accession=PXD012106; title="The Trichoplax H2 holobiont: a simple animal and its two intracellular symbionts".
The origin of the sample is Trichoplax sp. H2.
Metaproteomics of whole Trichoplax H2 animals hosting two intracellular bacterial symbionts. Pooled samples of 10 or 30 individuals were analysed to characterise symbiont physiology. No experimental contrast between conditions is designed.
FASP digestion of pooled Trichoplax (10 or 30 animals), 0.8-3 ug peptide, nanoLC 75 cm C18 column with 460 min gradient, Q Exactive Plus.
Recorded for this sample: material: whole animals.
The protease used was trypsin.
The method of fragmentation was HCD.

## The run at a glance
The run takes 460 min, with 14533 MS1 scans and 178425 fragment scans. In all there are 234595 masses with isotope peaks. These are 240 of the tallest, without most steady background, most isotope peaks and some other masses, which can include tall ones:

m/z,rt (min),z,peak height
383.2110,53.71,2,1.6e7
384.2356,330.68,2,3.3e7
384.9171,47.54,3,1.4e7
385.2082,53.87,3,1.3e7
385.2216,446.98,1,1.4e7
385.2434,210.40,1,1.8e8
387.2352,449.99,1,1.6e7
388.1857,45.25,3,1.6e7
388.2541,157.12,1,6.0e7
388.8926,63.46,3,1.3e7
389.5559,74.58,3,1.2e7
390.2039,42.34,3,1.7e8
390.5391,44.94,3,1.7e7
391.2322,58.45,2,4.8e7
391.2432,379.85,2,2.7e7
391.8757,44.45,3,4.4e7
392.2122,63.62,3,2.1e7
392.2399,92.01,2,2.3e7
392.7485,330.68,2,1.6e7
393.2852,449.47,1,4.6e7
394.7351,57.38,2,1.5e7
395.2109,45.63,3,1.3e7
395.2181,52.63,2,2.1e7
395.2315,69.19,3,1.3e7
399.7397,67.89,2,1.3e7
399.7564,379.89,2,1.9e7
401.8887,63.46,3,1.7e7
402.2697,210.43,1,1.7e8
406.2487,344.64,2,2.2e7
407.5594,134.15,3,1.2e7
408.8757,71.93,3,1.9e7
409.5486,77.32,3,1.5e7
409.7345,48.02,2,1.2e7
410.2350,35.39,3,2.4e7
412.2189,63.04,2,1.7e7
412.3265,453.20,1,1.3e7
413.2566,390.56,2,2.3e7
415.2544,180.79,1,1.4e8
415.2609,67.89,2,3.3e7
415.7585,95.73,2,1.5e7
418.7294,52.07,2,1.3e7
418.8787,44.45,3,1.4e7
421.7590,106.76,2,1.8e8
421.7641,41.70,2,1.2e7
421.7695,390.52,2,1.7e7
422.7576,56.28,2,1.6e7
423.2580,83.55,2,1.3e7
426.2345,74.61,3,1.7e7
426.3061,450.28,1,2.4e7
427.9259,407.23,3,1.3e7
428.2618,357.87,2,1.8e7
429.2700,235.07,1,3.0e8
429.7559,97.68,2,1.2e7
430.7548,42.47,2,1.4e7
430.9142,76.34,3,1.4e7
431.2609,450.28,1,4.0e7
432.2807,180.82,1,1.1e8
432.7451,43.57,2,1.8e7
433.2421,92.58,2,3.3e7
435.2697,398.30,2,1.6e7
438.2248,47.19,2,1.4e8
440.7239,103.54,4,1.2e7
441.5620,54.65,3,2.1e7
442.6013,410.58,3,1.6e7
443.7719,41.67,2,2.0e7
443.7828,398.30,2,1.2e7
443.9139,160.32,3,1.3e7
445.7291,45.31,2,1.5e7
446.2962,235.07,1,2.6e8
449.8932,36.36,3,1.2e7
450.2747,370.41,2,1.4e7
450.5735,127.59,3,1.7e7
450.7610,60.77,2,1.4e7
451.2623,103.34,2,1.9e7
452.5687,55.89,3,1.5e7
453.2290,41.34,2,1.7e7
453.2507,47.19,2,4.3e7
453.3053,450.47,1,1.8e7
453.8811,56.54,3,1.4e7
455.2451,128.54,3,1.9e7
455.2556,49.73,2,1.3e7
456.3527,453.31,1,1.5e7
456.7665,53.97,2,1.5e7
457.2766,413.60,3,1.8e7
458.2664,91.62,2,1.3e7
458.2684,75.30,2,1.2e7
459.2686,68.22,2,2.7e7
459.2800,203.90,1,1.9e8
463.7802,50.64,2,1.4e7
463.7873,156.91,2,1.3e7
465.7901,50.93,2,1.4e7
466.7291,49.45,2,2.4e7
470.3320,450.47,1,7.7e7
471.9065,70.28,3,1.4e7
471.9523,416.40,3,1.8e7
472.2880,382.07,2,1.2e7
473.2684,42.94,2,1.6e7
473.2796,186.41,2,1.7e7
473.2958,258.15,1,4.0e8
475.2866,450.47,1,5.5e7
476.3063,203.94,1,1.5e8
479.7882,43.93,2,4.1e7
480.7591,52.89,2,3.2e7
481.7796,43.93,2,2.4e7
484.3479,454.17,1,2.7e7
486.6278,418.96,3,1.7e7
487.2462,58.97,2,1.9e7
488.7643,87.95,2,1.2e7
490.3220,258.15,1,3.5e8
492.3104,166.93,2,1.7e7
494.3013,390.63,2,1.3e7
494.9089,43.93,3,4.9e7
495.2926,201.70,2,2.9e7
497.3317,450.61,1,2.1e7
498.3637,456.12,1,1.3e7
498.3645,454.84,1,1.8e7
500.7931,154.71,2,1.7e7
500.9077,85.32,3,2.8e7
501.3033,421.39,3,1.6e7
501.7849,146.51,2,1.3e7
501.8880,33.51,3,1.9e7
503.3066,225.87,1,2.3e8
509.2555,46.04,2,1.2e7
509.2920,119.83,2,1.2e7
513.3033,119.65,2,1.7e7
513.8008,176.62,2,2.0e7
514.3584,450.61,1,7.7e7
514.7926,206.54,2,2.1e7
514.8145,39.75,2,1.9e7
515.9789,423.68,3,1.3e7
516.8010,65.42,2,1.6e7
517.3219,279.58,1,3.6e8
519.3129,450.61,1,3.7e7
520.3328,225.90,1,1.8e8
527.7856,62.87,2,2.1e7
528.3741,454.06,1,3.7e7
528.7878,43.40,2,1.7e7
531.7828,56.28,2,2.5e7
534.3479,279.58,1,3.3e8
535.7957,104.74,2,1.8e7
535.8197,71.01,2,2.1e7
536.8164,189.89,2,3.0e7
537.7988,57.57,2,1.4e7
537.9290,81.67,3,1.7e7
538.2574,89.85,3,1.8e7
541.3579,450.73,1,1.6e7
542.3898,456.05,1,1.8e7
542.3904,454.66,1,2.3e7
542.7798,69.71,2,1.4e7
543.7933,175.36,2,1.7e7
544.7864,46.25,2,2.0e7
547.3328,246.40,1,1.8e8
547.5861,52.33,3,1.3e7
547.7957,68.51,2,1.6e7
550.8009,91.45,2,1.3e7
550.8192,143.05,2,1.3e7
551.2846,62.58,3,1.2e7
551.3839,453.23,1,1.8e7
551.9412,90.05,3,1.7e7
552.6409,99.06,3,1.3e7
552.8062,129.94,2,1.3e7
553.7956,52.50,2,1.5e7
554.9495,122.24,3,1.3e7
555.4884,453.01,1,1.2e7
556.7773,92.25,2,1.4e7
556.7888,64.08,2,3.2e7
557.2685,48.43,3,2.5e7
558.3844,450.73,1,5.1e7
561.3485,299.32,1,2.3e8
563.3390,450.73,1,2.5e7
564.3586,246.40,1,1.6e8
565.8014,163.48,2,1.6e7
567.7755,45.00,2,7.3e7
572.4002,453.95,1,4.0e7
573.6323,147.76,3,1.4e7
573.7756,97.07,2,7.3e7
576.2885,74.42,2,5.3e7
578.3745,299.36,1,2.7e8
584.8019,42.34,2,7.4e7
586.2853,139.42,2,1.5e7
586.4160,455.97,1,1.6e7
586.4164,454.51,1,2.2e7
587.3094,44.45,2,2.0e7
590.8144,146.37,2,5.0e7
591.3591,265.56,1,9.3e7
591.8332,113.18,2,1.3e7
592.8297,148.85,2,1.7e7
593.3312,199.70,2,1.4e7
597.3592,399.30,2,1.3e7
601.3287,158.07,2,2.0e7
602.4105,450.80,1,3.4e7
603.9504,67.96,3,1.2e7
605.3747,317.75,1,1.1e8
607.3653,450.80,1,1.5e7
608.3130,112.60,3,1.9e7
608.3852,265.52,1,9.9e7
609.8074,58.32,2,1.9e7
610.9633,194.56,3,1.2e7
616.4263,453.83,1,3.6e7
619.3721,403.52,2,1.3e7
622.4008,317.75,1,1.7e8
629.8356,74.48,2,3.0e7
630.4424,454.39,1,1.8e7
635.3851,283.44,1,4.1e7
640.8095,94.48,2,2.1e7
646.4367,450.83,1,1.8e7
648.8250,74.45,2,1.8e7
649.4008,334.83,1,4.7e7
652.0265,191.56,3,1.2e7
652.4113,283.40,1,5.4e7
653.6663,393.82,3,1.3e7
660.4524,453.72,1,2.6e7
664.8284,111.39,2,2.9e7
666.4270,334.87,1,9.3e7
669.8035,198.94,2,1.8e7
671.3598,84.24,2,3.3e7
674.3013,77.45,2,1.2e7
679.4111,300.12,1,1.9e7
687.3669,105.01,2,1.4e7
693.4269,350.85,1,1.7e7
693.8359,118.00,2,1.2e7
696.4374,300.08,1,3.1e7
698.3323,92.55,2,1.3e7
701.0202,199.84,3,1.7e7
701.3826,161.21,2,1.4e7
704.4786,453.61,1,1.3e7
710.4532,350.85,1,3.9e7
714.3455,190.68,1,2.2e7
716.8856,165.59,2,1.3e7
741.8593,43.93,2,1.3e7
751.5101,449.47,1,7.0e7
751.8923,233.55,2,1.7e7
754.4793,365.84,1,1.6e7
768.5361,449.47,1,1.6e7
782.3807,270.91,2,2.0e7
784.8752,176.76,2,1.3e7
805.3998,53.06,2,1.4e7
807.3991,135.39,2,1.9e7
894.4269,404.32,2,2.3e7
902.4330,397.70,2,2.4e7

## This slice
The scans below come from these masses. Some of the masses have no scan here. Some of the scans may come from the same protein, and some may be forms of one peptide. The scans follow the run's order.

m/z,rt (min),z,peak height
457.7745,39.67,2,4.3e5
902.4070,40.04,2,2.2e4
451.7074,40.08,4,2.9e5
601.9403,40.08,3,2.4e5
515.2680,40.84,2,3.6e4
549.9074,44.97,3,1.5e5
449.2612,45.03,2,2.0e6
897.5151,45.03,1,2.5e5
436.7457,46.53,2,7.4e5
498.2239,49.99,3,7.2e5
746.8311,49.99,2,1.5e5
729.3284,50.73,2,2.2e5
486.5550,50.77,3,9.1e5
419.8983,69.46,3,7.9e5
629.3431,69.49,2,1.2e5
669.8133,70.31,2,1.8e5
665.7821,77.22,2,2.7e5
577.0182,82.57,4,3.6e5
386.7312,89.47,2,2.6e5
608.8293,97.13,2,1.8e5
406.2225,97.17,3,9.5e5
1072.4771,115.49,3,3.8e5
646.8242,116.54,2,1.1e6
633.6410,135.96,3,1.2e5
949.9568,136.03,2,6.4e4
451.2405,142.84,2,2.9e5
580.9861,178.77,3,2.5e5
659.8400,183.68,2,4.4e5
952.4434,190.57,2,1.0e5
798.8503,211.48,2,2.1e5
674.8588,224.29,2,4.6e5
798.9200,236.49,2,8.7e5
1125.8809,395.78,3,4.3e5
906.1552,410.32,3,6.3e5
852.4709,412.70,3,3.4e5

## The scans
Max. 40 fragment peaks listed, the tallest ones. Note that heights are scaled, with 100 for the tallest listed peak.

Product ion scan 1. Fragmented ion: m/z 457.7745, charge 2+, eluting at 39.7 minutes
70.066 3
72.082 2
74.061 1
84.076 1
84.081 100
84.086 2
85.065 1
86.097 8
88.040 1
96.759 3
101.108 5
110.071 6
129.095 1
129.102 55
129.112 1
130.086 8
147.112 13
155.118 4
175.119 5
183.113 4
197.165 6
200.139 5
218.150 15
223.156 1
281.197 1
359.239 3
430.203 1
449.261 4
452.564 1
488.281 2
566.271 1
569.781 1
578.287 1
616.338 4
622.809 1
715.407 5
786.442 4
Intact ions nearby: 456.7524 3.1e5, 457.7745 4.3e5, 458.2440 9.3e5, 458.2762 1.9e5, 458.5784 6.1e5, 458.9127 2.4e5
Explained peaks: 175.119 = y1 +R | 359.239 = y3 +AI | 488.281 = y4 +E | 616.338 = y5 +Q | 715.407 = y6 +V | 786.442 = y7 +A | 200.139 = b2 +KA | 183.113 = b2-NH3 | 281.197 = b3-H2O | 101.108 = a1 | 449.261 = p-NH3++ | 72.082 = imm(V) | 84.081 = imm(K-NH3) | 86.097 = imm(L/I) | 129.112 = imm(R)
Candidate: KAVQEAIR
Probability correct: 99%
Alternatives: n/a
Protein: F-actin-capping protein subunit alpha (TRIADDRAFT_23547, B3RV08, Trichoplax adhaerens)

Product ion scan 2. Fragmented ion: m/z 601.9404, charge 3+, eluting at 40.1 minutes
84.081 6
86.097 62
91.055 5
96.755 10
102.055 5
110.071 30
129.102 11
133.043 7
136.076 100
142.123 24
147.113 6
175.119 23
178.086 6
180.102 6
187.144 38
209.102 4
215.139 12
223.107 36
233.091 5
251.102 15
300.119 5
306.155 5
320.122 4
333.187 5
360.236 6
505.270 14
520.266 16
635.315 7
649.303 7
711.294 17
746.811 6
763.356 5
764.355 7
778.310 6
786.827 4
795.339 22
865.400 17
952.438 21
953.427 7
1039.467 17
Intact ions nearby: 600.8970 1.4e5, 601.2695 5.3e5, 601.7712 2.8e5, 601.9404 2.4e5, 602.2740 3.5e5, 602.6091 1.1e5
Explained peaks: 175.119 = y1 +R | 360.236 = y3 +GK | 520.266 = y4 +C[Carbamidomethyl] | 649.303 = y5 +E | 711.294 = y11++ | 746.811 = y12++ +A | 795.339 = y13++ +P | 215.139 = b2 +IT | 635.315 = b6 | 786.827 = y13-NH3++ | 187.144 = a2 | 209.102 = int. AH | 306.155 = int. PAH | 84.081 = imm(K-NH3) | 86.097 = imm(L/I) | 102.055 = imm(E) | 110.071 = imm(H) | 133.043 = imm(C(cam)) | 136.076 = imm(Y)
Candidate: ITPAHDQNDYEC[Carbamidomethyl]GKR
Probability correct: 99%
Alternatives: n/a
Protein: valine--tRNA ligase (TRIADDRAFT_21001, B3RP34, Trichoplax adhaerens)

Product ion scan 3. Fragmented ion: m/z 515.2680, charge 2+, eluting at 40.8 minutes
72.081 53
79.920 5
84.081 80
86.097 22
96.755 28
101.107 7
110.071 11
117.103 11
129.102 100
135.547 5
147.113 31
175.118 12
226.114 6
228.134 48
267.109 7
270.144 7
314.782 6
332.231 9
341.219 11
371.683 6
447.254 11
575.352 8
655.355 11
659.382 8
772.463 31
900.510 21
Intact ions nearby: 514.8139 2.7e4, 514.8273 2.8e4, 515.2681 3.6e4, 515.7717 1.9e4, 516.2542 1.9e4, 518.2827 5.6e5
Explained peaks: no ion series assigned
Candidate: no peptide assigned

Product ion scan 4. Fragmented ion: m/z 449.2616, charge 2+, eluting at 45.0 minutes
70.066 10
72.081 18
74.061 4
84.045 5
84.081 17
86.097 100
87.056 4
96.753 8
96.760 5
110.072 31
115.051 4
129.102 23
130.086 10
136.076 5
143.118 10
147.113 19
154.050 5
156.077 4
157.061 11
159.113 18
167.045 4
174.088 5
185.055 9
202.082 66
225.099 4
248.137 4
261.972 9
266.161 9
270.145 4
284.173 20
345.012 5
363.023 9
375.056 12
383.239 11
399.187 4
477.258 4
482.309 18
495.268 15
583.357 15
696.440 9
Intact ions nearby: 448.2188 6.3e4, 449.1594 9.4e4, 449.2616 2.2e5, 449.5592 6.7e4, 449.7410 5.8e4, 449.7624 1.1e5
Explained peaks: 147.113 = y1 +K | 284.173 = y2 +H | 383.239 = y3 +V | 482.309 = y4 +V | 583.357 = y5 +T | 696.440 = y6 +L | 202.082 = b2 +SN | 129.102 = y1-H2O | 130.086 = y1-NH3 | 266.161 = y2-H2O | 185.055 = b2-NH3 | 399.187 = b4-NH3 | 174.088 = a2 | 72.081 = imm(V) | 74.061 = imm(T) | 84.081 = imm(K-NH3) | 86.097 = imm(L/I) | 87.056 = imm(N) | 110.072 = imm(H)
Candidate: SNLTVVHK
Probability correct: 99%
Alternatives: n/a
Protein: Isocitrate dehydrogenase [NAD] subunit, mitochondrial (TRIADDRAFT_54615, B3RSJ1, Trichoplax adhaerens)

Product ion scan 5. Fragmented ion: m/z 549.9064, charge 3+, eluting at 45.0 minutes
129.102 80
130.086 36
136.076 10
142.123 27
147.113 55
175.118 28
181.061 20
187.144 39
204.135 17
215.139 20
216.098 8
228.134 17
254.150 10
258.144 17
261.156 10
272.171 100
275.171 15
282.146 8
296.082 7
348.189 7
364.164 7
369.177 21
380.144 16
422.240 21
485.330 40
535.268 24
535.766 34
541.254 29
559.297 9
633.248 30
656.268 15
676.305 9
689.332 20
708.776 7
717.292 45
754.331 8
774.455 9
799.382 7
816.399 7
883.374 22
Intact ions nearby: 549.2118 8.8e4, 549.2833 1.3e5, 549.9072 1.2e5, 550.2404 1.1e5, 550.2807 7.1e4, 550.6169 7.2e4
Compared with scan 2, the neutral mass is about 156.10 Da lighter. Shared peaks include that scan's b2. Shifted by that mass, divided by the ion's charge: scan 2's y3 to 204.135 (y2 here), y4 to 364.164 (y3 here), y11++ to 633.248 (y10++ here), y13++ to 717.292 (y12++ here).
Explained peaks: 147.113 = y1 +K | 204.135 = y2 +G | 364.164 = y3 +C[Carbamidomethyl] | 656.268 = y5 +YE | 633.248 = y10++ | 717.292 = y12++ +PA | 215.139 = b2 +IT | 129.102 = y1-H2O | 130.086 = y1-NH3 | 708.776 = y12-NH3++ | 187.144 = a2 | 136.076 = imm(Y)
Candidate: ITPAHDQNDYEC[Carbamidomethyl]GK
Probability correct: 90%
Alternatives: n/a
Protein: valine--tRNA ligase (TRIADDRAFT_21001, B3RP34, Trichoplax adhaerens)

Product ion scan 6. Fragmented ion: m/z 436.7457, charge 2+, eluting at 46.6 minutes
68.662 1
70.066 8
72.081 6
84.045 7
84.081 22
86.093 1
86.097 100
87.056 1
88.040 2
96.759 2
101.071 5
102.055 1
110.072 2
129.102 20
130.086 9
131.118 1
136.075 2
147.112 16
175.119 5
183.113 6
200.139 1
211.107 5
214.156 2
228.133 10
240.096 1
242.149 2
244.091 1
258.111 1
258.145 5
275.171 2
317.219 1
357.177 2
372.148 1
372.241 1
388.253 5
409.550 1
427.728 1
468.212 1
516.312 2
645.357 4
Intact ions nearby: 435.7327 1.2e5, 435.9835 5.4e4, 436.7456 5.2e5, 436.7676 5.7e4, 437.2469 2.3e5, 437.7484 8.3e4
Explained peaks: 147.112 = y1 +K | 275.171 = y2 +Q | 388.253 = y3 +L | 516.312 = y4 +Q | 645.357 = y5 +E | 228.133 = b2 +LN | 357.177 = b3 +E | 129.102 = y1-H2O | 130.086 = y1-NH3 | 258.145 = y2-NH3 | 211.107 = b2-NH3 | 468.212 = b4-NH3 | 200.139 = a2 | 214.156 = int. QL-CO | 242.149 = int. QL | 244.091 = int. NE | 372.148 = int. NEQ | 84.045 = imm(E-H2O) | 84.081 = imm(K-NH3) | 86.097 = imm(L/I) | 87.056 = imm(N) | 101.071 = imm(Q) | 102.055 = imm(E)
Candidate: LNEQLQK
Probability correct: 99%
Alternatives: n/a
Protein: valine--tRNA ligase (TRIADDRAFT_21001, B3RP34, Trichoplax adhaerens)

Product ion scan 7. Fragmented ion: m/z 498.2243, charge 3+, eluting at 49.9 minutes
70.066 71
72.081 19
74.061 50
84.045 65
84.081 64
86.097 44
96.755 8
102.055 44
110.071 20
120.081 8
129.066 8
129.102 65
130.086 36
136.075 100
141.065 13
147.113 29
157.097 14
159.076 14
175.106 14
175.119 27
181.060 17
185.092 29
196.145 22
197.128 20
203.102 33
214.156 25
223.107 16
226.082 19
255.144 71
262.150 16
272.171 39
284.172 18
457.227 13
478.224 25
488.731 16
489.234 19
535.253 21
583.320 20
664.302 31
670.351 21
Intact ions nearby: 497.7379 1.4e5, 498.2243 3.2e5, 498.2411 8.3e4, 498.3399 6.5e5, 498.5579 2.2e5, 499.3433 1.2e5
Explained peaks: 147.113 = y1 +K | 74.061 = y1++ | 284.172 = y2 +H | 583.320 = y5 +GIE | 670.351 = y6 +S | 129.102 = y1-H2O | 130.086 = y1-NH3 | 226.082 = b2-H2O | 102.055 = a1 | 84.045 = imm(E-H2O) | 84.081 = imm(K-NH3) | 86.097 = imm(L/I) | 110.071 = imm(H) | 136.075 = imm(Y)
Candidate: ENTEGEYSGIEHK
Probability correct: 90%
Alternatives: n/a
Protein: Isocitrate dehydrogenase [NAD] subunit, mitochondrial (TRIADDRAFT_54615, B3RSJ1, Trichoplax adhaerens)

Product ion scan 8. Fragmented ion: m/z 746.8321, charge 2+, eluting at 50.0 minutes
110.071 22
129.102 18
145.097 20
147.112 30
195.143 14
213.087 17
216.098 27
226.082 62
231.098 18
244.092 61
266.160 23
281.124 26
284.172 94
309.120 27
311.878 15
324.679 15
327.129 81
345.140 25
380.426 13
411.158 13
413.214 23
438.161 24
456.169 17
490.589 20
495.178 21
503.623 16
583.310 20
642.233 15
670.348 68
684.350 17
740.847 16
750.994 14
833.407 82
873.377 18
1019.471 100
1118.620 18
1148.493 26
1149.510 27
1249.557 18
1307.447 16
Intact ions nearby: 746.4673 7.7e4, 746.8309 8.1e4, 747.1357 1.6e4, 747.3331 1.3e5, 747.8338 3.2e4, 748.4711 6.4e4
The same neutral mass as scan 7, in a different charge state and at about the same time. The peaks in common include that scan's y1, y2, y5 and y6.
Explained peaks: 147.112 = y1 +K | 284.172 = y2 +H | 413.214 = y3 +E | 583.310 = y5 +GI | 670.348 = y6 +S | 833.407 = y7 +Y | 1019.471 = y9 +GE | 1148.493 = y10 +E | 1249.557 = y11 +T | 244.092 = b2 +EN | 345.140 = b3 +T | 129.102 = y1-H2O | 266.160 = y2-H2O | 226.082 = b2-H2O | 327.129 = b3-H2O | 456.169 = b4-H2O | 642.233 = b6-H2O | 216.098 = a2 | 213.087 = int. TE-H2O | 231.098 = int. TE | 110.071 = imm(H)
Candidate: ENTEGEYSGIEHK
Probability correct: 99%
Alternatives: n/a
Protein: Isocitrate dehydrogenase [NAD] subunit, mitochondrial (TRIADDRAFT_54615, B3RSJ1, Trichoplax adhaerens)

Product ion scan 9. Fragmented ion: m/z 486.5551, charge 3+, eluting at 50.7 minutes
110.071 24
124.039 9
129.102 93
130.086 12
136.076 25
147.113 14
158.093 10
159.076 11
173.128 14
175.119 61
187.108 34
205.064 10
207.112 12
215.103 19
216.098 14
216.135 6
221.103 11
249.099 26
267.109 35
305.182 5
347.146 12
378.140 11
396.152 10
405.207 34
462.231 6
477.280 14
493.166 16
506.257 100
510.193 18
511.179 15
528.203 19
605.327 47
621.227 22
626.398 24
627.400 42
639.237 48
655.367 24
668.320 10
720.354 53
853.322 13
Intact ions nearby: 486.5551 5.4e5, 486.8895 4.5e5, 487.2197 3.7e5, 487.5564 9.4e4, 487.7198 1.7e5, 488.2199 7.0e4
Explained peaks: 175.119 = y1 +R | 405.207 = y3 +TE | 506.257 = y4 +T | 605.327 = y5 +V | 720.354 = y6 +D | 267.109 = b2 +EH | 396.152 = b3 +E | 511.179 = b4 +D | 639.237 = b5 +Q | 158.093 = y1-NH3 | 249.099 = b2-H2O | 378.140 = b3-H2O | 493.166 = b4-H2O | 621.227 = b5-H2O | 187.108 = int. VD-CO | 215.103 = int. VD | 510.193 = int. HEDQ | 110.071 = imm(H)
Candidate: EHEDQVDVTTER
Probability correct: 99%
Alternatives: n/a
Protein: F-actin-capping protein subunit alpha (TRIADDRAFT_23547, B3RV08, Trichoplax adhaerens)

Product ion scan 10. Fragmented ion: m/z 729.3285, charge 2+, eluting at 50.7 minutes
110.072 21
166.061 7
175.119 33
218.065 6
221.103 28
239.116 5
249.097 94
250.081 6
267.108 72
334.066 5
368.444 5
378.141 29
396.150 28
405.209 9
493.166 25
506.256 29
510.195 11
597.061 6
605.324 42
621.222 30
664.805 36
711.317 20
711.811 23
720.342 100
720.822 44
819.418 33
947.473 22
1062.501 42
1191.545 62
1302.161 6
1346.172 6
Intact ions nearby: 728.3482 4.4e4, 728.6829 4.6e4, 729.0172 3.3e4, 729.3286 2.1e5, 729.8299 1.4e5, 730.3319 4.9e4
Same neutral mass as scan 9, in a different charge state and at about the same time. Shared peaks include that scan's b2, b3, y1, y3, y4 and y5.
Explained peaks: 175.119 = y1 +R | 405.209 = y3 +TE | 506.256 = y4 +T | 605.324 = y5 +V | 819.418 = y7 +VD | 947.473 = y8 +Q | 1062.501 = y9 +D | 1191.545 = y10 +E | 664.805 = y11++ +H | 267.108 = b2 +EH | 396.150 = b3 +E | 249.097 = b2-H2O | 378.141 = b3-H2O | 493.166 = b4-H2O | 621.222 = b5-H2O | 239.116 = a2 | 510.195 = int. HEDQ | 110.072 = imm(H)
Candidate: EHEDQVDVTTER
Probability correct: 99%
Alternatives: n/a
Protein: F-actin-capping protein subunit alpha (TRIADDRAFT_23547, B3RV08, Trichoplax adhaerens)

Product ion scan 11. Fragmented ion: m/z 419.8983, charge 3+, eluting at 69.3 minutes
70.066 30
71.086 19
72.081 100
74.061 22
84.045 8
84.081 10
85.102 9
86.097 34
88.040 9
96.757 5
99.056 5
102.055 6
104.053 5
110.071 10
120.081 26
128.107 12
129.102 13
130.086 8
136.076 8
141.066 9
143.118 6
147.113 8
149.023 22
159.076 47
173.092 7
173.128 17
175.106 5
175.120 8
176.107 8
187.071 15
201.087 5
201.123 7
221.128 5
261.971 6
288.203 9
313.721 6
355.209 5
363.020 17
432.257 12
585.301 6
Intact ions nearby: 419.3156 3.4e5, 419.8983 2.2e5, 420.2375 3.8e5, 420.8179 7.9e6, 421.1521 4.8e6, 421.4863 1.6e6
Explained peaks: 175.120 = y1 +R | 432.257 = y4 +SVA | 173.092 = b3++ +TKD | 74.061 = a1 | 70.066 = imm(P) | 72.081 = imm(V) | 84.081 = imm(K-NH3) | 86.097 = imm(L/I) | 88.040 = imm(D)
Candidate: TKDSPPSISVAR
Probability correct: 90%
Alternatives: n/a
Protein: valine--tRNA ligase (TRIADDRAFT_21001, B3RP34, Trichoplax adhaerens)

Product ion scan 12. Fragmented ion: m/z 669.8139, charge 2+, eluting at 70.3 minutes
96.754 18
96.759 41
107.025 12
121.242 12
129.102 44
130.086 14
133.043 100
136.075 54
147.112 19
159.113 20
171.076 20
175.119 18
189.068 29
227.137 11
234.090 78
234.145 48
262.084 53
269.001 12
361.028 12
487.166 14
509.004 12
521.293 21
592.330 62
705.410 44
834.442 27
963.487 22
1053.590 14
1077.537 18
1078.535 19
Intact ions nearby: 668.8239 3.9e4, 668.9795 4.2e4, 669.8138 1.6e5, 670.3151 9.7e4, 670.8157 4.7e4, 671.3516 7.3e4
Explained peaks: 147.112 = y1 +K | 234.145 = y2 +S | 521.293 = y5 +STV | 592.330 = y6 +A | 705.410 = y7 +I | 834.442 = y8 +E | 963.487 = y9 +E | 1077.537 = y10 +N | 262.084 = b2 +C[Carbamidomethyl]T | 129.102 = y1-H2O | 130.086 = y1-NH3 | 487.166 = b4-H2O | 133.043 = a1 | 234.090 = a2 | 1078.535 = y10 M+1
Candidate: C[Carbamidomethyl]TNEEIASTVSK
Probability correct: 99%
Alternatives: n/a
Protein: valine--tRNA ligase (TRIADDRAFT_21001, B3RP34, Trichoplax adhaerens)

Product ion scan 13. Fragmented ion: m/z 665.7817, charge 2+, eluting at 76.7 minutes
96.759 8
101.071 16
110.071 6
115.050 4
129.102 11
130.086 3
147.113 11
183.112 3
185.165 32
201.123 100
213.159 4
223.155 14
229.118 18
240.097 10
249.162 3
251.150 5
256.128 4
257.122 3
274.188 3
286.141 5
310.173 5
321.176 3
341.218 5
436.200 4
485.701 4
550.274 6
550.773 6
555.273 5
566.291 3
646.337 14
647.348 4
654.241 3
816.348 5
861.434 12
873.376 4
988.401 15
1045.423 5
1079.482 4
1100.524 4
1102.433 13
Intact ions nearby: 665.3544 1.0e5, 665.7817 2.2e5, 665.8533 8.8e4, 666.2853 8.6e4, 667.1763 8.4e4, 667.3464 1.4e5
Explained peaks: 147.113 = y1 +K | 555.273 = y5 | 816.348 = y7 +TC[Carbamidomethyl] | 873.376 = y8 +G | 988.401 = y9 +N[Deamidated] | 1045.423 = y10 +G | 229.118 = b2 +DL | 286.141 = b3 +G | 129.102 = y1-H2O | 130.086 = y1-NH3 | 485.701 = y9-H2O++ | 201.123 = a2 | 115.050 = int. GG
Candidate: DLGGN[Deamidated]GTC[Carbamidomethyl]SGYTK
Probability correct: 98%
Alternatives: n/a
Protein: Isocitrate dehydrogenase [NAD] subunit, mitochondrial (TRIADDRAFT_54615, B3RSJ1, Trichoplax adhaerens)

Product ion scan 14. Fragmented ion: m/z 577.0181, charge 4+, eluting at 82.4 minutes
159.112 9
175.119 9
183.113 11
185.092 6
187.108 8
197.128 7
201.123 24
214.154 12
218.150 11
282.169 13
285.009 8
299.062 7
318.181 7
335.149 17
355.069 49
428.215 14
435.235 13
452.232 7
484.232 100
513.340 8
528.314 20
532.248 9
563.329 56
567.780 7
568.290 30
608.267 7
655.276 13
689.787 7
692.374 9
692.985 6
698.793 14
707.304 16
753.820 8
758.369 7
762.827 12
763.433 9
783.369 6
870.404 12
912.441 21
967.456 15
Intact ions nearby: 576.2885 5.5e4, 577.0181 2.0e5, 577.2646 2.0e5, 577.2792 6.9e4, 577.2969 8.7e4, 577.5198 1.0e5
Explained peaks: 563.329 = y4 | 282.169 = y4++ | 692.374 = y5 +E | 692.985 = y17+++ | 532.248 = b9-H2O++ | 655.276 = b11-H2O++ | 698.793 = b12-H2O++ | 762.827 = b13-H2O++ | 201.123 = a2
Candidate: EVTDIRDHDMDSQAEPYRK
Probability correct: 60%
Alternatives: n/a
Protein: F-actin-capping protein subunit alpha (TRIADDRAFT_23547, B3RV08, Trichoplax adhaerens), if the peptide is right

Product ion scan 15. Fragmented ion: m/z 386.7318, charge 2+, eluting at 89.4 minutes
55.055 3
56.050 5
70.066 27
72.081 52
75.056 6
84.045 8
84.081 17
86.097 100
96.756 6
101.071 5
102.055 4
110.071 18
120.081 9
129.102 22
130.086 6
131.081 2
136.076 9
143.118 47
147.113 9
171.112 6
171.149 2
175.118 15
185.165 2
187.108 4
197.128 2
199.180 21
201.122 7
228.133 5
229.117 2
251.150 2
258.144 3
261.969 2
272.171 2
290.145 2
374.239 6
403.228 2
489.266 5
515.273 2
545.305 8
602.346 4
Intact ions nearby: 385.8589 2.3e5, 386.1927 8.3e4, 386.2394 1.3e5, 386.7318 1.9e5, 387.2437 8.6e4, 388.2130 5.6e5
Explained peaks: 147.113 = y1 +K | 374.239 = y3 +VQ | 489.266 = y4 +D | 602.346 = y5 +I | 171.112 = b2 +GI | 129.102 = y1-H2O | 130.086 = y1-NH3 | 258.144 = y2-NH3 | 143.118 = a2 | 201.122 = int. ID-CO | 228.133 = int. VQ | 229.117 = int. ID | 72.081 = imm(V) | 84.045 = imm(Q-NH3) | 84.081 = imm(K-NH3) | 86.097 = imm(L/I) | 101.071 = imm(Q)
Candidate: GIIDVQK
Probability correct: 95%
Alternatives: n/a
Protein: valine--tRNA ligase (TRIADDRAFT_21001, B3RP34, Trichoplax adhaerens)

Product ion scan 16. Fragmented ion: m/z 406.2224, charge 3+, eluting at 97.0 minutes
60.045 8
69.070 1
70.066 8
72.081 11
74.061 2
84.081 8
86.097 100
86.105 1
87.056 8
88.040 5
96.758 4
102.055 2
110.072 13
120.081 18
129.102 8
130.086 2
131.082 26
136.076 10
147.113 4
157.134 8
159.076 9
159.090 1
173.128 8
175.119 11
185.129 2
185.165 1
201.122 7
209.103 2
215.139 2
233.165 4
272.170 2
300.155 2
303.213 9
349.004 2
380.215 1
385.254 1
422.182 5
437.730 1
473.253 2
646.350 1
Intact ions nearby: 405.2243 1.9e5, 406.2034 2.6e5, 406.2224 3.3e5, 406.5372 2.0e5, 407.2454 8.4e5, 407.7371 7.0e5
Explained peaks: 175.119 = y1 +R | 303.213 = y2 +K | 646.350 = y5 +EVD | 437.730 = y7++ +DI | 473.253 = y8++ +A | 159.076 = b2 +SA | 60.045 = a1 | 131.082 = a2 | 157.134 = int. AI-CO | 185.129 = int. AI | 300.155 = int. IAD | 72.081 = imm(V) | 84.081 = imm(K-NH3) | 86.097 = imm(L/I) | 88.040 = imm(D) | 102.055 = imm(E)
Candidate: SAIADIEVDKR
Probability correct: 99%
Alternatives: n/a
Protein: valine--tRNA ligase (TRIADDRAFT_21001, B3RP34, Trichoplax adhaerens)

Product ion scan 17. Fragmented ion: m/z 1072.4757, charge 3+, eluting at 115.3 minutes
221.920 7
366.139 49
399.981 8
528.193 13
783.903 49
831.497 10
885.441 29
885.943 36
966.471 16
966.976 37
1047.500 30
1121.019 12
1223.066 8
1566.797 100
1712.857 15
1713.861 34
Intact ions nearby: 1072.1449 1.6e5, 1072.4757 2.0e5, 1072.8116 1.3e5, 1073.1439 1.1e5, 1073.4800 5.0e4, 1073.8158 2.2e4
Explained peaks: no ion series assigned
Candidate: no reliable match

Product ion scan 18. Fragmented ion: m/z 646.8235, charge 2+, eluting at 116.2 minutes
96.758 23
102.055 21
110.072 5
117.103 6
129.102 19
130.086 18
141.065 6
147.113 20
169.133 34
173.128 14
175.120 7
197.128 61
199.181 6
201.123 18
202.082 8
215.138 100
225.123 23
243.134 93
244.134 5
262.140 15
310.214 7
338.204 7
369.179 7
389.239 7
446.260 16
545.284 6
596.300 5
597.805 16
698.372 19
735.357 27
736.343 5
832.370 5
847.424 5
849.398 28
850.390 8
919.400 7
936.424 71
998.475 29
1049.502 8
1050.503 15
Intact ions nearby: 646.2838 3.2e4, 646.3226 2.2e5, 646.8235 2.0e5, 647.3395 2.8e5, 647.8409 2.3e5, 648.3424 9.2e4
Explained peaks: no ion series assigned
Candidate: not identified

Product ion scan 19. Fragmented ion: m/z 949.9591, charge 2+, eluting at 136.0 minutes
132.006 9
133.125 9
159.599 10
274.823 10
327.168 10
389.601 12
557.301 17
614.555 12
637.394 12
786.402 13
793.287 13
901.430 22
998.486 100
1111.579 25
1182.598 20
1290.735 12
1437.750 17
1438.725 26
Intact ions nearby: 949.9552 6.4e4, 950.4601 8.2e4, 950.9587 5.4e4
Explained peaks: 557.301 = y5 | 786.402 = y7 +QT | 1111.579 = y10 +LPD | 1182.598 = y11 +A | 1437.750 = y14 +PAS | 901.430 = b10 | 998.486 = b11 +P | 327.168 = int. QTP
Candidate: ASSDTPASALPDQTPTPSR
Probability correct: 90%
Alternatives: n/a
Protein: Cyclic AMP-dependent transcription factor ATF-2 (TRIADDRAFT_60644, B3S8S4, Trichoplax adhaerens)

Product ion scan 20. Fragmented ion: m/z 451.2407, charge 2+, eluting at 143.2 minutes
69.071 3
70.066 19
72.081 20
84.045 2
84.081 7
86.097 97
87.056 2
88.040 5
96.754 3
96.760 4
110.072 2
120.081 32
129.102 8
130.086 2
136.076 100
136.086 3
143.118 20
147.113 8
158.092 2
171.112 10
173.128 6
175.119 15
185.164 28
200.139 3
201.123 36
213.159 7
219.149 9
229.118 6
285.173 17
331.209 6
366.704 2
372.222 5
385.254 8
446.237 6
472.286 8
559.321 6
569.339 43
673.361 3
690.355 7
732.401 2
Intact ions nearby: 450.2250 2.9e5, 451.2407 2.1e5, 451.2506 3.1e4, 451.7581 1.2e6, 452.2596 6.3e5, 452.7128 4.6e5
Explained peaks: 175.119 = y1 +R | 331.209 = y3 +VG | 446.237 = y4 +D | 559.321 = y5 +L | 673.361 = y6 +N | 229.118 = b2 +DI | 158.092 = y1-NH3 | 88.040 = a1 | 201.123 = a2 | 72.081 = imm(V) | 86.097 = imm(L/I) | 87.056 = imm(N)
Candidate: DINLDVGR
Probability correct: 99%
Alternatives: n/a
Protein: valine--tRNA ligase (TRIADDRAFT_21001, B3RP34, Trichoplax adhaerens)
Looks chimeric with: GLYPSPLR, 2+, precursor 451.76. Ions: 171.112 = b2 | 385.254 = y3 | 472.286 = y4 | 569.339 = y5 | 732.401 = y6

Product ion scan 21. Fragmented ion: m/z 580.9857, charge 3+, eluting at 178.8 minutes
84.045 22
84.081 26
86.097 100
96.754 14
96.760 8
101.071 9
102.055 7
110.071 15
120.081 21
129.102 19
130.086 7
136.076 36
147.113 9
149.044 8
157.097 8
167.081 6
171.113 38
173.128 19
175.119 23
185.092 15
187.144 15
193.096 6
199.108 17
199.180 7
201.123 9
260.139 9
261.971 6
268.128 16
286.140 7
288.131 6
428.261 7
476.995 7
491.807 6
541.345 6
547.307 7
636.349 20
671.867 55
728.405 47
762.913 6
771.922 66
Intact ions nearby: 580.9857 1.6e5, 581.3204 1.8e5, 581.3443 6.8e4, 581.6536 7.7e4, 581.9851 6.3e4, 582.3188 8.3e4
Explained peaks: 175.119 = y1 +R | 491.807 = y8++ | 636.349 = y10++ +C[Carbamidomethyl]E | 671.867 = y11++ +A | 728.405 = y12++ +L | 771.922 = y13++ +S | 199.108 = b2 +TP | 286.140 = b3 +S | 762.913 = y13-H2O++ | 268.128 = b3-H2O | 171.113 = a2 | 157.097 = int. PS-CO | 167.081 = int. PS-H2O | 173.128 = int. SL-CO | 185.092 = int. PS | 201.123 = int. SL | 84.045 = imm(E-H2O) | 86.097 = imm(L/I) | 101.071 = imm(Q) | 102.055 = imm(E)
Candidate: TPSLAC[Carbamidomethyl]EVTLQPIRR
Probability correct: 90%
Alternatives: n/a
Protein: Uroporphyrinogen decarboxylase (TRIADDRAFT_27497, B3S2H7, Trichoplax adhaerens)

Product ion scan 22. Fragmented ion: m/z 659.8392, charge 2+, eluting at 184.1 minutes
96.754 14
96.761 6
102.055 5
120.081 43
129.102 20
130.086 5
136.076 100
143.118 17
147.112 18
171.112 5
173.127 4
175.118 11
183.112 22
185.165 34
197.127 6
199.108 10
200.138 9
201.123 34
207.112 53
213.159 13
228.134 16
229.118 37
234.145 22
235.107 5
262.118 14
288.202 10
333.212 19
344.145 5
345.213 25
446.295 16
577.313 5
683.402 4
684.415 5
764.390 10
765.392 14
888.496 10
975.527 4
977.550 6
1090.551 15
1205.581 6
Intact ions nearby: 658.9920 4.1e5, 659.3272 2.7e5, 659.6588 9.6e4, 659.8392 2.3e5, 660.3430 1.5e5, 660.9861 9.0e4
Explained peaks: 147.112 = y1 +K | 234.145 = y2 +S | 333.212 = y3 +V | 446.295 = y4 +I | 888.496 = y8 | 975.527 = y9 +S | 1090.551 = y10 +D | 1205.581 = y11 +D | 229.118 = b2 +LD | 344.145 = b3 +D | 129.102 = y1-H2O | 130.086 = y1-NH3 | 201.123 = a2
Candidate: LDDSDDLVIVSK
Probability correct: 99%
Alternatives: n/a
Protein: F-actin-capping protein subunit alpha (TRIADDRAFT_23547, B3RV08, Trichoplax adhaerens)

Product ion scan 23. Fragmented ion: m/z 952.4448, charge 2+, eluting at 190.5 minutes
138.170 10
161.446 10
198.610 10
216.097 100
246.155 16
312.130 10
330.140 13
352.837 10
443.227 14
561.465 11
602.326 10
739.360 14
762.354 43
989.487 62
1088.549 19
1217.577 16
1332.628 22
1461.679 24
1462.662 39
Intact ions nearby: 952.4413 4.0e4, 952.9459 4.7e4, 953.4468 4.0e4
Explained peaks: 246.155 = y2 +AR | 602.326 = y5 +QEV | 762.354 = y6 +C[Carbamidomethyl] | 989.487 = y8 +NL | 1088.549 = y9 +V | 1217.577 = y10 +E | 1332.628 = y11 +D | 1461.679 = y12 +E | 216.097 = b2 +NT | 330.140 = b3 +N | 443.227 = b4 +I | 312.130 = b3-H2O
Candidate: NTNIEDEVNLC[Carbamidomethyl]QEVAR
Probability correct: 99%
Alternatives: n/a
Protein: valine--tRNA ligase (TRIADDRAFT_21001, B3RP34, Trichoplax adhaerens)

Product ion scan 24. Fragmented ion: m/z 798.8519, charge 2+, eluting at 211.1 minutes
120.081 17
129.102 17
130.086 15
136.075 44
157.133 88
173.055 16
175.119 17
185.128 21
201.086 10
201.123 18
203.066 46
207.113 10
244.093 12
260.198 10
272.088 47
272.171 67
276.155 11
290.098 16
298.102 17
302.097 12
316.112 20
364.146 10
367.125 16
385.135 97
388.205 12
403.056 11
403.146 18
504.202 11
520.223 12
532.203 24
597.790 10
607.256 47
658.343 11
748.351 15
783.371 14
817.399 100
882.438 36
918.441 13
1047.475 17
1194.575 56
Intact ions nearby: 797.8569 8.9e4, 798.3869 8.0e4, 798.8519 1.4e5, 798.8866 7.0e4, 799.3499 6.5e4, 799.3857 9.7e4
Explained peaks: 276.155 = y2 +EK | 520.223 = y4 +DE | 607.256 = y5 +S | 817.399 = y7 +PI | 918.441 = y8 +T | 1047.475 = y9 +E | 597.790 = y10++ +F | 201.086 = b2 +[Acetyl]-AS | 316.112 = b3 +D | 403.146 = b4 +S | 129.102 = y1-H2O | 130.086 = y1-NH3 | 298.102 = b3-H2O | 385.135 = b4-H2O | 532.203 = b5-H2O | 201.123 = int. IS | 203.066 = int. SD | 272.088 = int. SDS-H2O | 290.098 = int. SDS | 120.081 = imm(F)
Candidate: [Acetyl]-ASDSFETPISDEEK
Probability correct: 99%
Alternatives: n/a
Protein: F-actin-capping protein subunit alpha (TRIADDRAFT_23547, B3RV08, Trichoplax adhaerens)

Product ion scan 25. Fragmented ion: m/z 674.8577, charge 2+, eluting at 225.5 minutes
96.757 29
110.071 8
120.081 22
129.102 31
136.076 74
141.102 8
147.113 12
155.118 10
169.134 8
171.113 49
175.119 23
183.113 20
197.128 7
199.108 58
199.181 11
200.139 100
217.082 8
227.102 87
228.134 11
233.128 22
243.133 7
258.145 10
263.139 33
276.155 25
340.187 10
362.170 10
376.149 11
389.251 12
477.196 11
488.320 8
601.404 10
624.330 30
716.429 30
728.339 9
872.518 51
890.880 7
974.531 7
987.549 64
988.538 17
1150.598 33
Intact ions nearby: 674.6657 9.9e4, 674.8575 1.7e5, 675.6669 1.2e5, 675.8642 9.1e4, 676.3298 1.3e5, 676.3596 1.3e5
Explained peaks: 175.119 = y1 +R | 389.251 = y3 +TI | 488.320 = y4 +V | 601.404 = y5 +L | 716.429 = y6 +D | 872.518 = y8 +GV | 987.549 = y9 +D | 1150.598 = y10 +Y | 624.330 = y11++ +P | 199.108 = b2 +TP | 362.170 = b3 +Y | 477.196 = b4 +D | 171.113 = a2 | 376.149 = int. PYD | 136.076 = imm(Y)
Candidate: TPYDGVDLVTIR
Probability correct: 99%
Alternatives: n/a
Protein: Isocitrate dehydrogenase [NAD] subunit, mitochondrial (TRIADDRAFT_54615, B3RSJ1, Trichoplax adhaerens)

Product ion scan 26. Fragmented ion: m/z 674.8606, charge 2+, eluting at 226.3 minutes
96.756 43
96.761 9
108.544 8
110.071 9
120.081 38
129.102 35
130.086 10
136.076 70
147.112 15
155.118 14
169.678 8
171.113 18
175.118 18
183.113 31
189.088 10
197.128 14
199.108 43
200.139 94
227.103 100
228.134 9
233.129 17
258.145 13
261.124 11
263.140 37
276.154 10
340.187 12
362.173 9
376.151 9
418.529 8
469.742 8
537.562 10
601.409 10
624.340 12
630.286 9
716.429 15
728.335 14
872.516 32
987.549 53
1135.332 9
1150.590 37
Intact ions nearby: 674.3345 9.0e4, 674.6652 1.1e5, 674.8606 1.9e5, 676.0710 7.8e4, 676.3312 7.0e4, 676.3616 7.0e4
The same precursor as scan 25. Recurring here: that scan's b3, y1, y5, y6, y8, y9, y10 and y11++.
Explained peaks: 175.118 = y1 +R | 601.409 = y5 | 716.429 = y6 +D | 872.516 = y8 +GV | 987.549 = y9 +D | 1150.590 = y10 +Y | 624.340 = y11++ +P | 199.108 = b2 +TP | 362.173 = b3 +Y | 171.113 = a2 | 376.151 = int. PYD | 136.076 = imm(Y)
Candidate: TPYDGVDLVTIR
Probability correct: 99%
Alternatives: n/a
Protein: Isocitrate dehydrogenase [NAD] subunit, mitochondrial (TRIADDRAFT_54615, B3RSJ1, Trichoplax adhaerens)

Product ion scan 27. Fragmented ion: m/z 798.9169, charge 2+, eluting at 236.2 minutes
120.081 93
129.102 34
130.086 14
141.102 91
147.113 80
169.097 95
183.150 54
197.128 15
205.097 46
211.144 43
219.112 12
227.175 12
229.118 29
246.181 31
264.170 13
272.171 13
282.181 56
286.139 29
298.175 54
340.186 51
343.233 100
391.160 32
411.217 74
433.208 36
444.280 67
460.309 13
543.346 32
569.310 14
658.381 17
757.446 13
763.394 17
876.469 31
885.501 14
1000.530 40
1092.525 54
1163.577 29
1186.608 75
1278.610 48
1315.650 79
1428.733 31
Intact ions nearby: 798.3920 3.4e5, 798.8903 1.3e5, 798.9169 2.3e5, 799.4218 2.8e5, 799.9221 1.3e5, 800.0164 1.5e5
Explained peaks: 147.113 = y1 +K | 246.181 = y2 +V | 343.233 = y3 +P | 444.280 = y4 +T | 543.346 = y5 +V | 658.381 = y6 +D | 757.446 = y7 +V | 885.501 = y8 +Q | 1000.530 = y9 +D | 1186.608 = y10 +W | 1315.650 = y11 +E | 1428.733 = y12 +I | 763.394 = y13++ +P | 169.097 = b2 +AP | 282.181 = b3 +I | 129.102 = y1-H2O | 130.086 = y1-NH3 | 264.170 = b3-H2O | 141.102 = a2 | 183.150 = int. PI-CO | 197.128 = int. PV | 211.144 = int. PI | 298.175 = int. VTP | 340.186 = int. PIE
Candidate: APIEWDQVDVTPVK
Probability correct: 99%
Alternatives: n/a
Protein: Isocitrate dehydrogenase [NAD] subunit, mitochondrial (TRIADDRAFT_54615, B3RSJ1, Trichoplax adhaerens)
Looks chimeric with: FGIDASESDVDTIVK, 2+, precursor 798.39. Ions: 205.097 = b2 | 433.208 = b4 | 460.309 = y4 | 876.469 = y8 | 1163.577 = y11 | 1278.610 = y12

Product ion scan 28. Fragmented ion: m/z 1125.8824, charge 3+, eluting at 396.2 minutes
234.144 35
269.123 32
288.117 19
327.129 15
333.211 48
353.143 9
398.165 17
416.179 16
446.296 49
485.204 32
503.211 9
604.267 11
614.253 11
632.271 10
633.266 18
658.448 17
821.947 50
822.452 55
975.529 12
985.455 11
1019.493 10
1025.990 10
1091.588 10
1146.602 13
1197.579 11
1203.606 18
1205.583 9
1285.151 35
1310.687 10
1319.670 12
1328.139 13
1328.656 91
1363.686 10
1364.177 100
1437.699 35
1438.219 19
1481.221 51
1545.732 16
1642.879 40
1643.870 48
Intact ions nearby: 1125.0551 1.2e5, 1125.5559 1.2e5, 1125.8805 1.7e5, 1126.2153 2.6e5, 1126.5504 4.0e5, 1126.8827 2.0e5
Relative to scan 22, this peptide measures about 2056.96 Da heavier. The peaks in common include that scan's y2, y3, y4, y9 and y11.
Explained peaks: 234.144 = y2 +SK | 333.211 = y3 +V | 446.296 = y4 +I | 658.448 = y6 +LV | 975.529 = y9 +SDD | 1205.583 = y11 +DD | 1642.879 = y15 | 821.947 = y15++ | 1328.139 = y23++ | 1363.686 = y24++ +A | 416.179 = b5 | 503.211 = b6 +S | 269.123 = b4-H2O | 398.165 = b5-H2O | 485.204 = b6-H2O | 632.271 = b7-H2O | 288.117 = int. SAE | 822.452 = y15++ M+1 | 1643.870 = y15 M+1
Candidate: GASAESFASYNMEQFLPVKLDDSDDLVIVSK
Probability correct: 90%
Alternatives: n/a
Protein: F-actin-capping protein subunit alpha (TRIADDRAFT_23547, B3RV08, Trichoplax adhaerens)

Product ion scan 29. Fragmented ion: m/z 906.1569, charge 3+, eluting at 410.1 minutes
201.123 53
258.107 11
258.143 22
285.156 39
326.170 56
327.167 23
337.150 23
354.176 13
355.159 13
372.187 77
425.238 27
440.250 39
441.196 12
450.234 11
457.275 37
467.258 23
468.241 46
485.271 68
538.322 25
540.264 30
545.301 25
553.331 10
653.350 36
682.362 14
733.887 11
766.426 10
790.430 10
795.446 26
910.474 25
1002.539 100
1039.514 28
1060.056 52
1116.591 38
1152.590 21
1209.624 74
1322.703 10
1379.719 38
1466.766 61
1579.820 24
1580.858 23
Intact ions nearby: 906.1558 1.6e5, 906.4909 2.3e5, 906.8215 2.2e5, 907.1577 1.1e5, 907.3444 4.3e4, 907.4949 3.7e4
Explained peaks: 545.301 = y4 | 682.362 = y5 +H | 795.446 = y6 +L | 910.474 = y7 +D | 1039.514 = y8 +E | 1152.590 = y9 +L | 1209.624 = y10 +G | 1322.703 = y11 +I | 1379.719 = y12 +G | 1466.766 = y13 +S | 733.887 = y13++ | 1579.820 = y14 +I | 790.430 = y14++ | 1002.539 = y18++ | 1060.056 = y19++ +D | 1116.591 = y20++ +I | 201.123 = b2 +SL | 258.143 = b3 +G | 372.187 = b4 +N | 485.271 = b5 +I | 653.350 = y11-NH3++ | 354.176 = b4-H2O | 355.159 = b4-NH3 | 467.258 = b5-H2O | 468.241 = b5-NH3 | 457.275 = a5 | 258.107 = int. EQ | 285.156 = int. LGN | 326.170 = int. IDP | 425.238 = int. PLDV | 441.196 = int. DPLD | 538.322 = int. PLDVI
Candidate: SLGNIIDPLDVISGIGLEDLHEQLR
Probability correct: 99%
Alternatives: n/a
Protein: valine--tRNA ligase (TRIADDRAFT_21001, B3RP34, Trichoplax adhaerens)

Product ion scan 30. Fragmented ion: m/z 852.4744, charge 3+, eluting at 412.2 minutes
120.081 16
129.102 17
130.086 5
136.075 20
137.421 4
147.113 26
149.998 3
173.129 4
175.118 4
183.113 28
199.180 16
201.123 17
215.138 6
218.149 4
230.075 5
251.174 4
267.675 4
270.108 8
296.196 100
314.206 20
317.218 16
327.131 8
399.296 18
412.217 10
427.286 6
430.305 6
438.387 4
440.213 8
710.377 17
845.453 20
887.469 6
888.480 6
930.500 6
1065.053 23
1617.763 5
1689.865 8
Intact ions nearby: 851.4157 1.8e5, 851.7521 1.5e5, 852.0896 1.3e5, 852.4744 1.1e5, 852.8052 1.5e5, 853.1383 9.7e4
Explained peaks: 147.113 = y1 +K | 218.149 = y2 +A | 845.453 = y16++ | 930.500 = y18++ +GI | 1065.053 = y21++ +PGD | 201.123 = b2 +VT | 314.206 = b3 +L | 427.286 = b4 +I | 129.102 = y1-H2O | 130.086 = y1-NH3 | 183.113 = b2-H2O | 296.196 = b3-H2O | 173.129 = a2 | 399.296 = a4 | 215.138 = int. TL | 230.075 = int. GDG | 270.108 = int. PGD | 327.131 = int. PGDG | 440.213 = int. PGDGI | 120.081 = imm(F)
Candidate: VTLIPGDGIGPEISEAVKEIFATAK
Probability correct: 90%
Alternatives: n/a
Protein: Isocitrate dehydrogenase [NAD] subunit, mitochondrial (TRIADDRAFT_54615, B3RSJ1, Trichoplax adhaerens)

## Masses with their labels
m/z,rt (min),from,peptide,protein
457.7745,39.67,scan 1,KAVQEAIR,F-actin-capping protein subunit alpha (B3RV08)
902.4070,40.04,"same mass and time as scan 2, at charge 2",ITPAHDQNDYEC[Carbamidomethyl]GKR,valine--tRNA ligase (B3RP34)
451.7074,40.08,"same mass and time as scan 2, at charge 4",ITPAHDQNDYEC[Carbamidomethyl]GKR,valine--tRNA ligase (B3RP34)
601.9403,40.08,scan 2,ITPAHDQNDYEC[Carbamidomethyl]GKR,valine--tRNA ligase (B3RP34)
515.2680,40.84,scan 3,unassigned,-
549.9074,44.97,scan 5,ITPAHDQNDYEC[Carbamidomethyl]GK,valine--tRNA ligase (B3RP34)
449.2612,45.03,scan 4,SNLTVVHK,"Isocitrate dehydrogenase [NAD] subunit, mitochondrial (B3RSJ1)"
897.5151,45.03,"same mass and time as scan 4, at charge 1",SNLTVVHK,"Isocitrate dehydrogenase [NAD] subunit, mitochondrial (B3RSJ1)"
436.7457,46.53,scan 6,LNEQLQK,valine--tRNA ligase (B3RP34)
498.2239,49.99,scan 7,ENTEGEYSGIEHK,"Isocitrate dehydrogenase [NAD] subunit, mitochondrial (B3RSJ1)"
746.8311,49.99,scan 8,ENTEGEYSGIEHK,"Isocitrate dehydrogenase [NAD] subunit, mitochondrial (B3RSJ1)"
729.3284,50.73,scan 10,EHEDQVDVTTER,F-actin-capping protein subunit alpha (B3RV08)
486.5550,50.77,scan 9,EHEDQVDVTTER,F-actin-capping protein subunit alpha (B3RV08)
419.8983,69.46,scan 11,TKDSPPSISVAR,valine--tRNA ligase (B3RP34)
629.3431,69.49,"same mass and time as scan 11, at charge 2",TKDSPPSISVAR,valine--tRNA ligase (B3RP34)
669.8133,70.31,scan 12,C[Carbamidomethyl]TNEEIASTVSK,valine--tRNA ligase (B3RP34)
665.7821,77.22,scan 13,DLGGN[Deamidated]GTC[Carbamidomethyl]SGYTK,"Isocitrate dehydrogenase [NAD] subunit, mitochondrial (B3RSJ1)"
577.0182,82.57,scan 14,EVTDIRDHDMDSQAEPYRK (uncertain),"F-actin-capping protein subunit alpha (B3RV08), if the peptide is right"
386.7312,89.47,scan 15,GIIDVQK,valine--tRNA ligase (B3RP34)
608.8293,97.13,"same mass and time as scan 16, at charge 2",SAIADIEVDKR,valine--tRNA ligase (B3RP34)
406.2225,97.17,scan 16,SAIADIEVDKR,valine--tRNA ligase (B3RP34)
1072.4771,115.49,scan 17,unassigned,-
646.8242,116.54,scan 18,unassigned,-
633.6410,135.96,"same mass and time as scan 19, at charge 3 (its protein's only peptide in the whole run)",ASSDTPASALPDQTPTPSR,Cyclic AMP-dependent transcription factor ATF-2 (B3S8S4) (rests on one peptide)
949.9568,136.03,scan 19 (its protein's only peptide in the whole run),ASSDTPASALPDQTPTPSR,Cyclic AMP-dependent transcription factor ATF-2 (B3S8S4) (rests on one peptide)
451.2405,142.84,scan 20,DINLDVGR,valine--tRNA ligase (B3RP34)
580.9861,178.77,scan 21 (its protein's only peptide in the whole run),TPSLAC[Carbamidomethyl]EVTLQPIRR,Uroporphyrinogen decarboxylase (B3S2H7) (rests on one peptide)
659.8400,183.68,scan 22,LDDSDDLVIVSK,F-actin-capping protein subunit alpha (B3RV08)
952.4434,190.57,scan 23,NTNIEDEVNLC[Carbamidomethyl]QEVAR,valine--tRNA ligase (B3RP34)
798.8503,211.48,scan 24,[Acetyl]-ASDSFETPISDEEK,F-actin-capping protein subunit alpha (B3RV08)
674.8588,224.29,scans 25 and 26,TPYDGVDLVTIR,"Isocitrate dehydrogenase [NAD] subunit, mitochondrial (B3RSJ1)"
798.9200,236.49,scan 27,APIEWDQVDVTPVK,"Isocitrate dehydrogenase [NAD] subunit, mitochondrial (B3RSJ1)"
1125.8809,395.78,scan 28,GASAESFASYNMEQFLPVKLDDSDDLVIVSK,F-actin-capping protein subunit alpha (B3RV08)
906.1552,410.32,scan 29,SLGNIIDPLDVISGIGLEDLHEQLR,valine--tRNA ligase (B3RP34)
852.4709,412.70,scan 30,VTLIPGDGIGPEISEAVKEIFATAK,"Isocitrate dehydrogenase [NAD] subunit, mitochondrial (B3RSJ1)"

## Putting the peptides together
- Scans 1, 9, 10, 22, 24 and 28: 5 peptides of F-actin-capping protein subunit alpha (TRIADDRAFT_23547, B3RV08, Trichoplax adhaerens). These scans cover residues 2-15, 50-80, 124-131 and 214-225 of its 289 residues. Scan 14 may belong here too.
- Scans 2, 5, 6, 11, 12, 15, 16, 20, 23 and 29: 10 peptides of valine--tRNA ligase (TRIADDRAFT_21001, B3RP34, Trichoplax adhaerens). These scans cover residues 284-294, 391-405, 665-689, 734-741, 876-887, 896-911, 933-944, 987-993 and 1005-1011 of its 1055 residues.
- Scans 4, 7, 8, 13, 25, 26, 27 and 30: 6 peptides of Isocitrate dehydrogenase [NAD] subunit, mitochondrial (TRIADDRAFT_54615, B3RSJ1, Trichoplax adhaerens). These scans cover residues 51-89, 152-176, 210-217 and 361-373 of its 383 residues.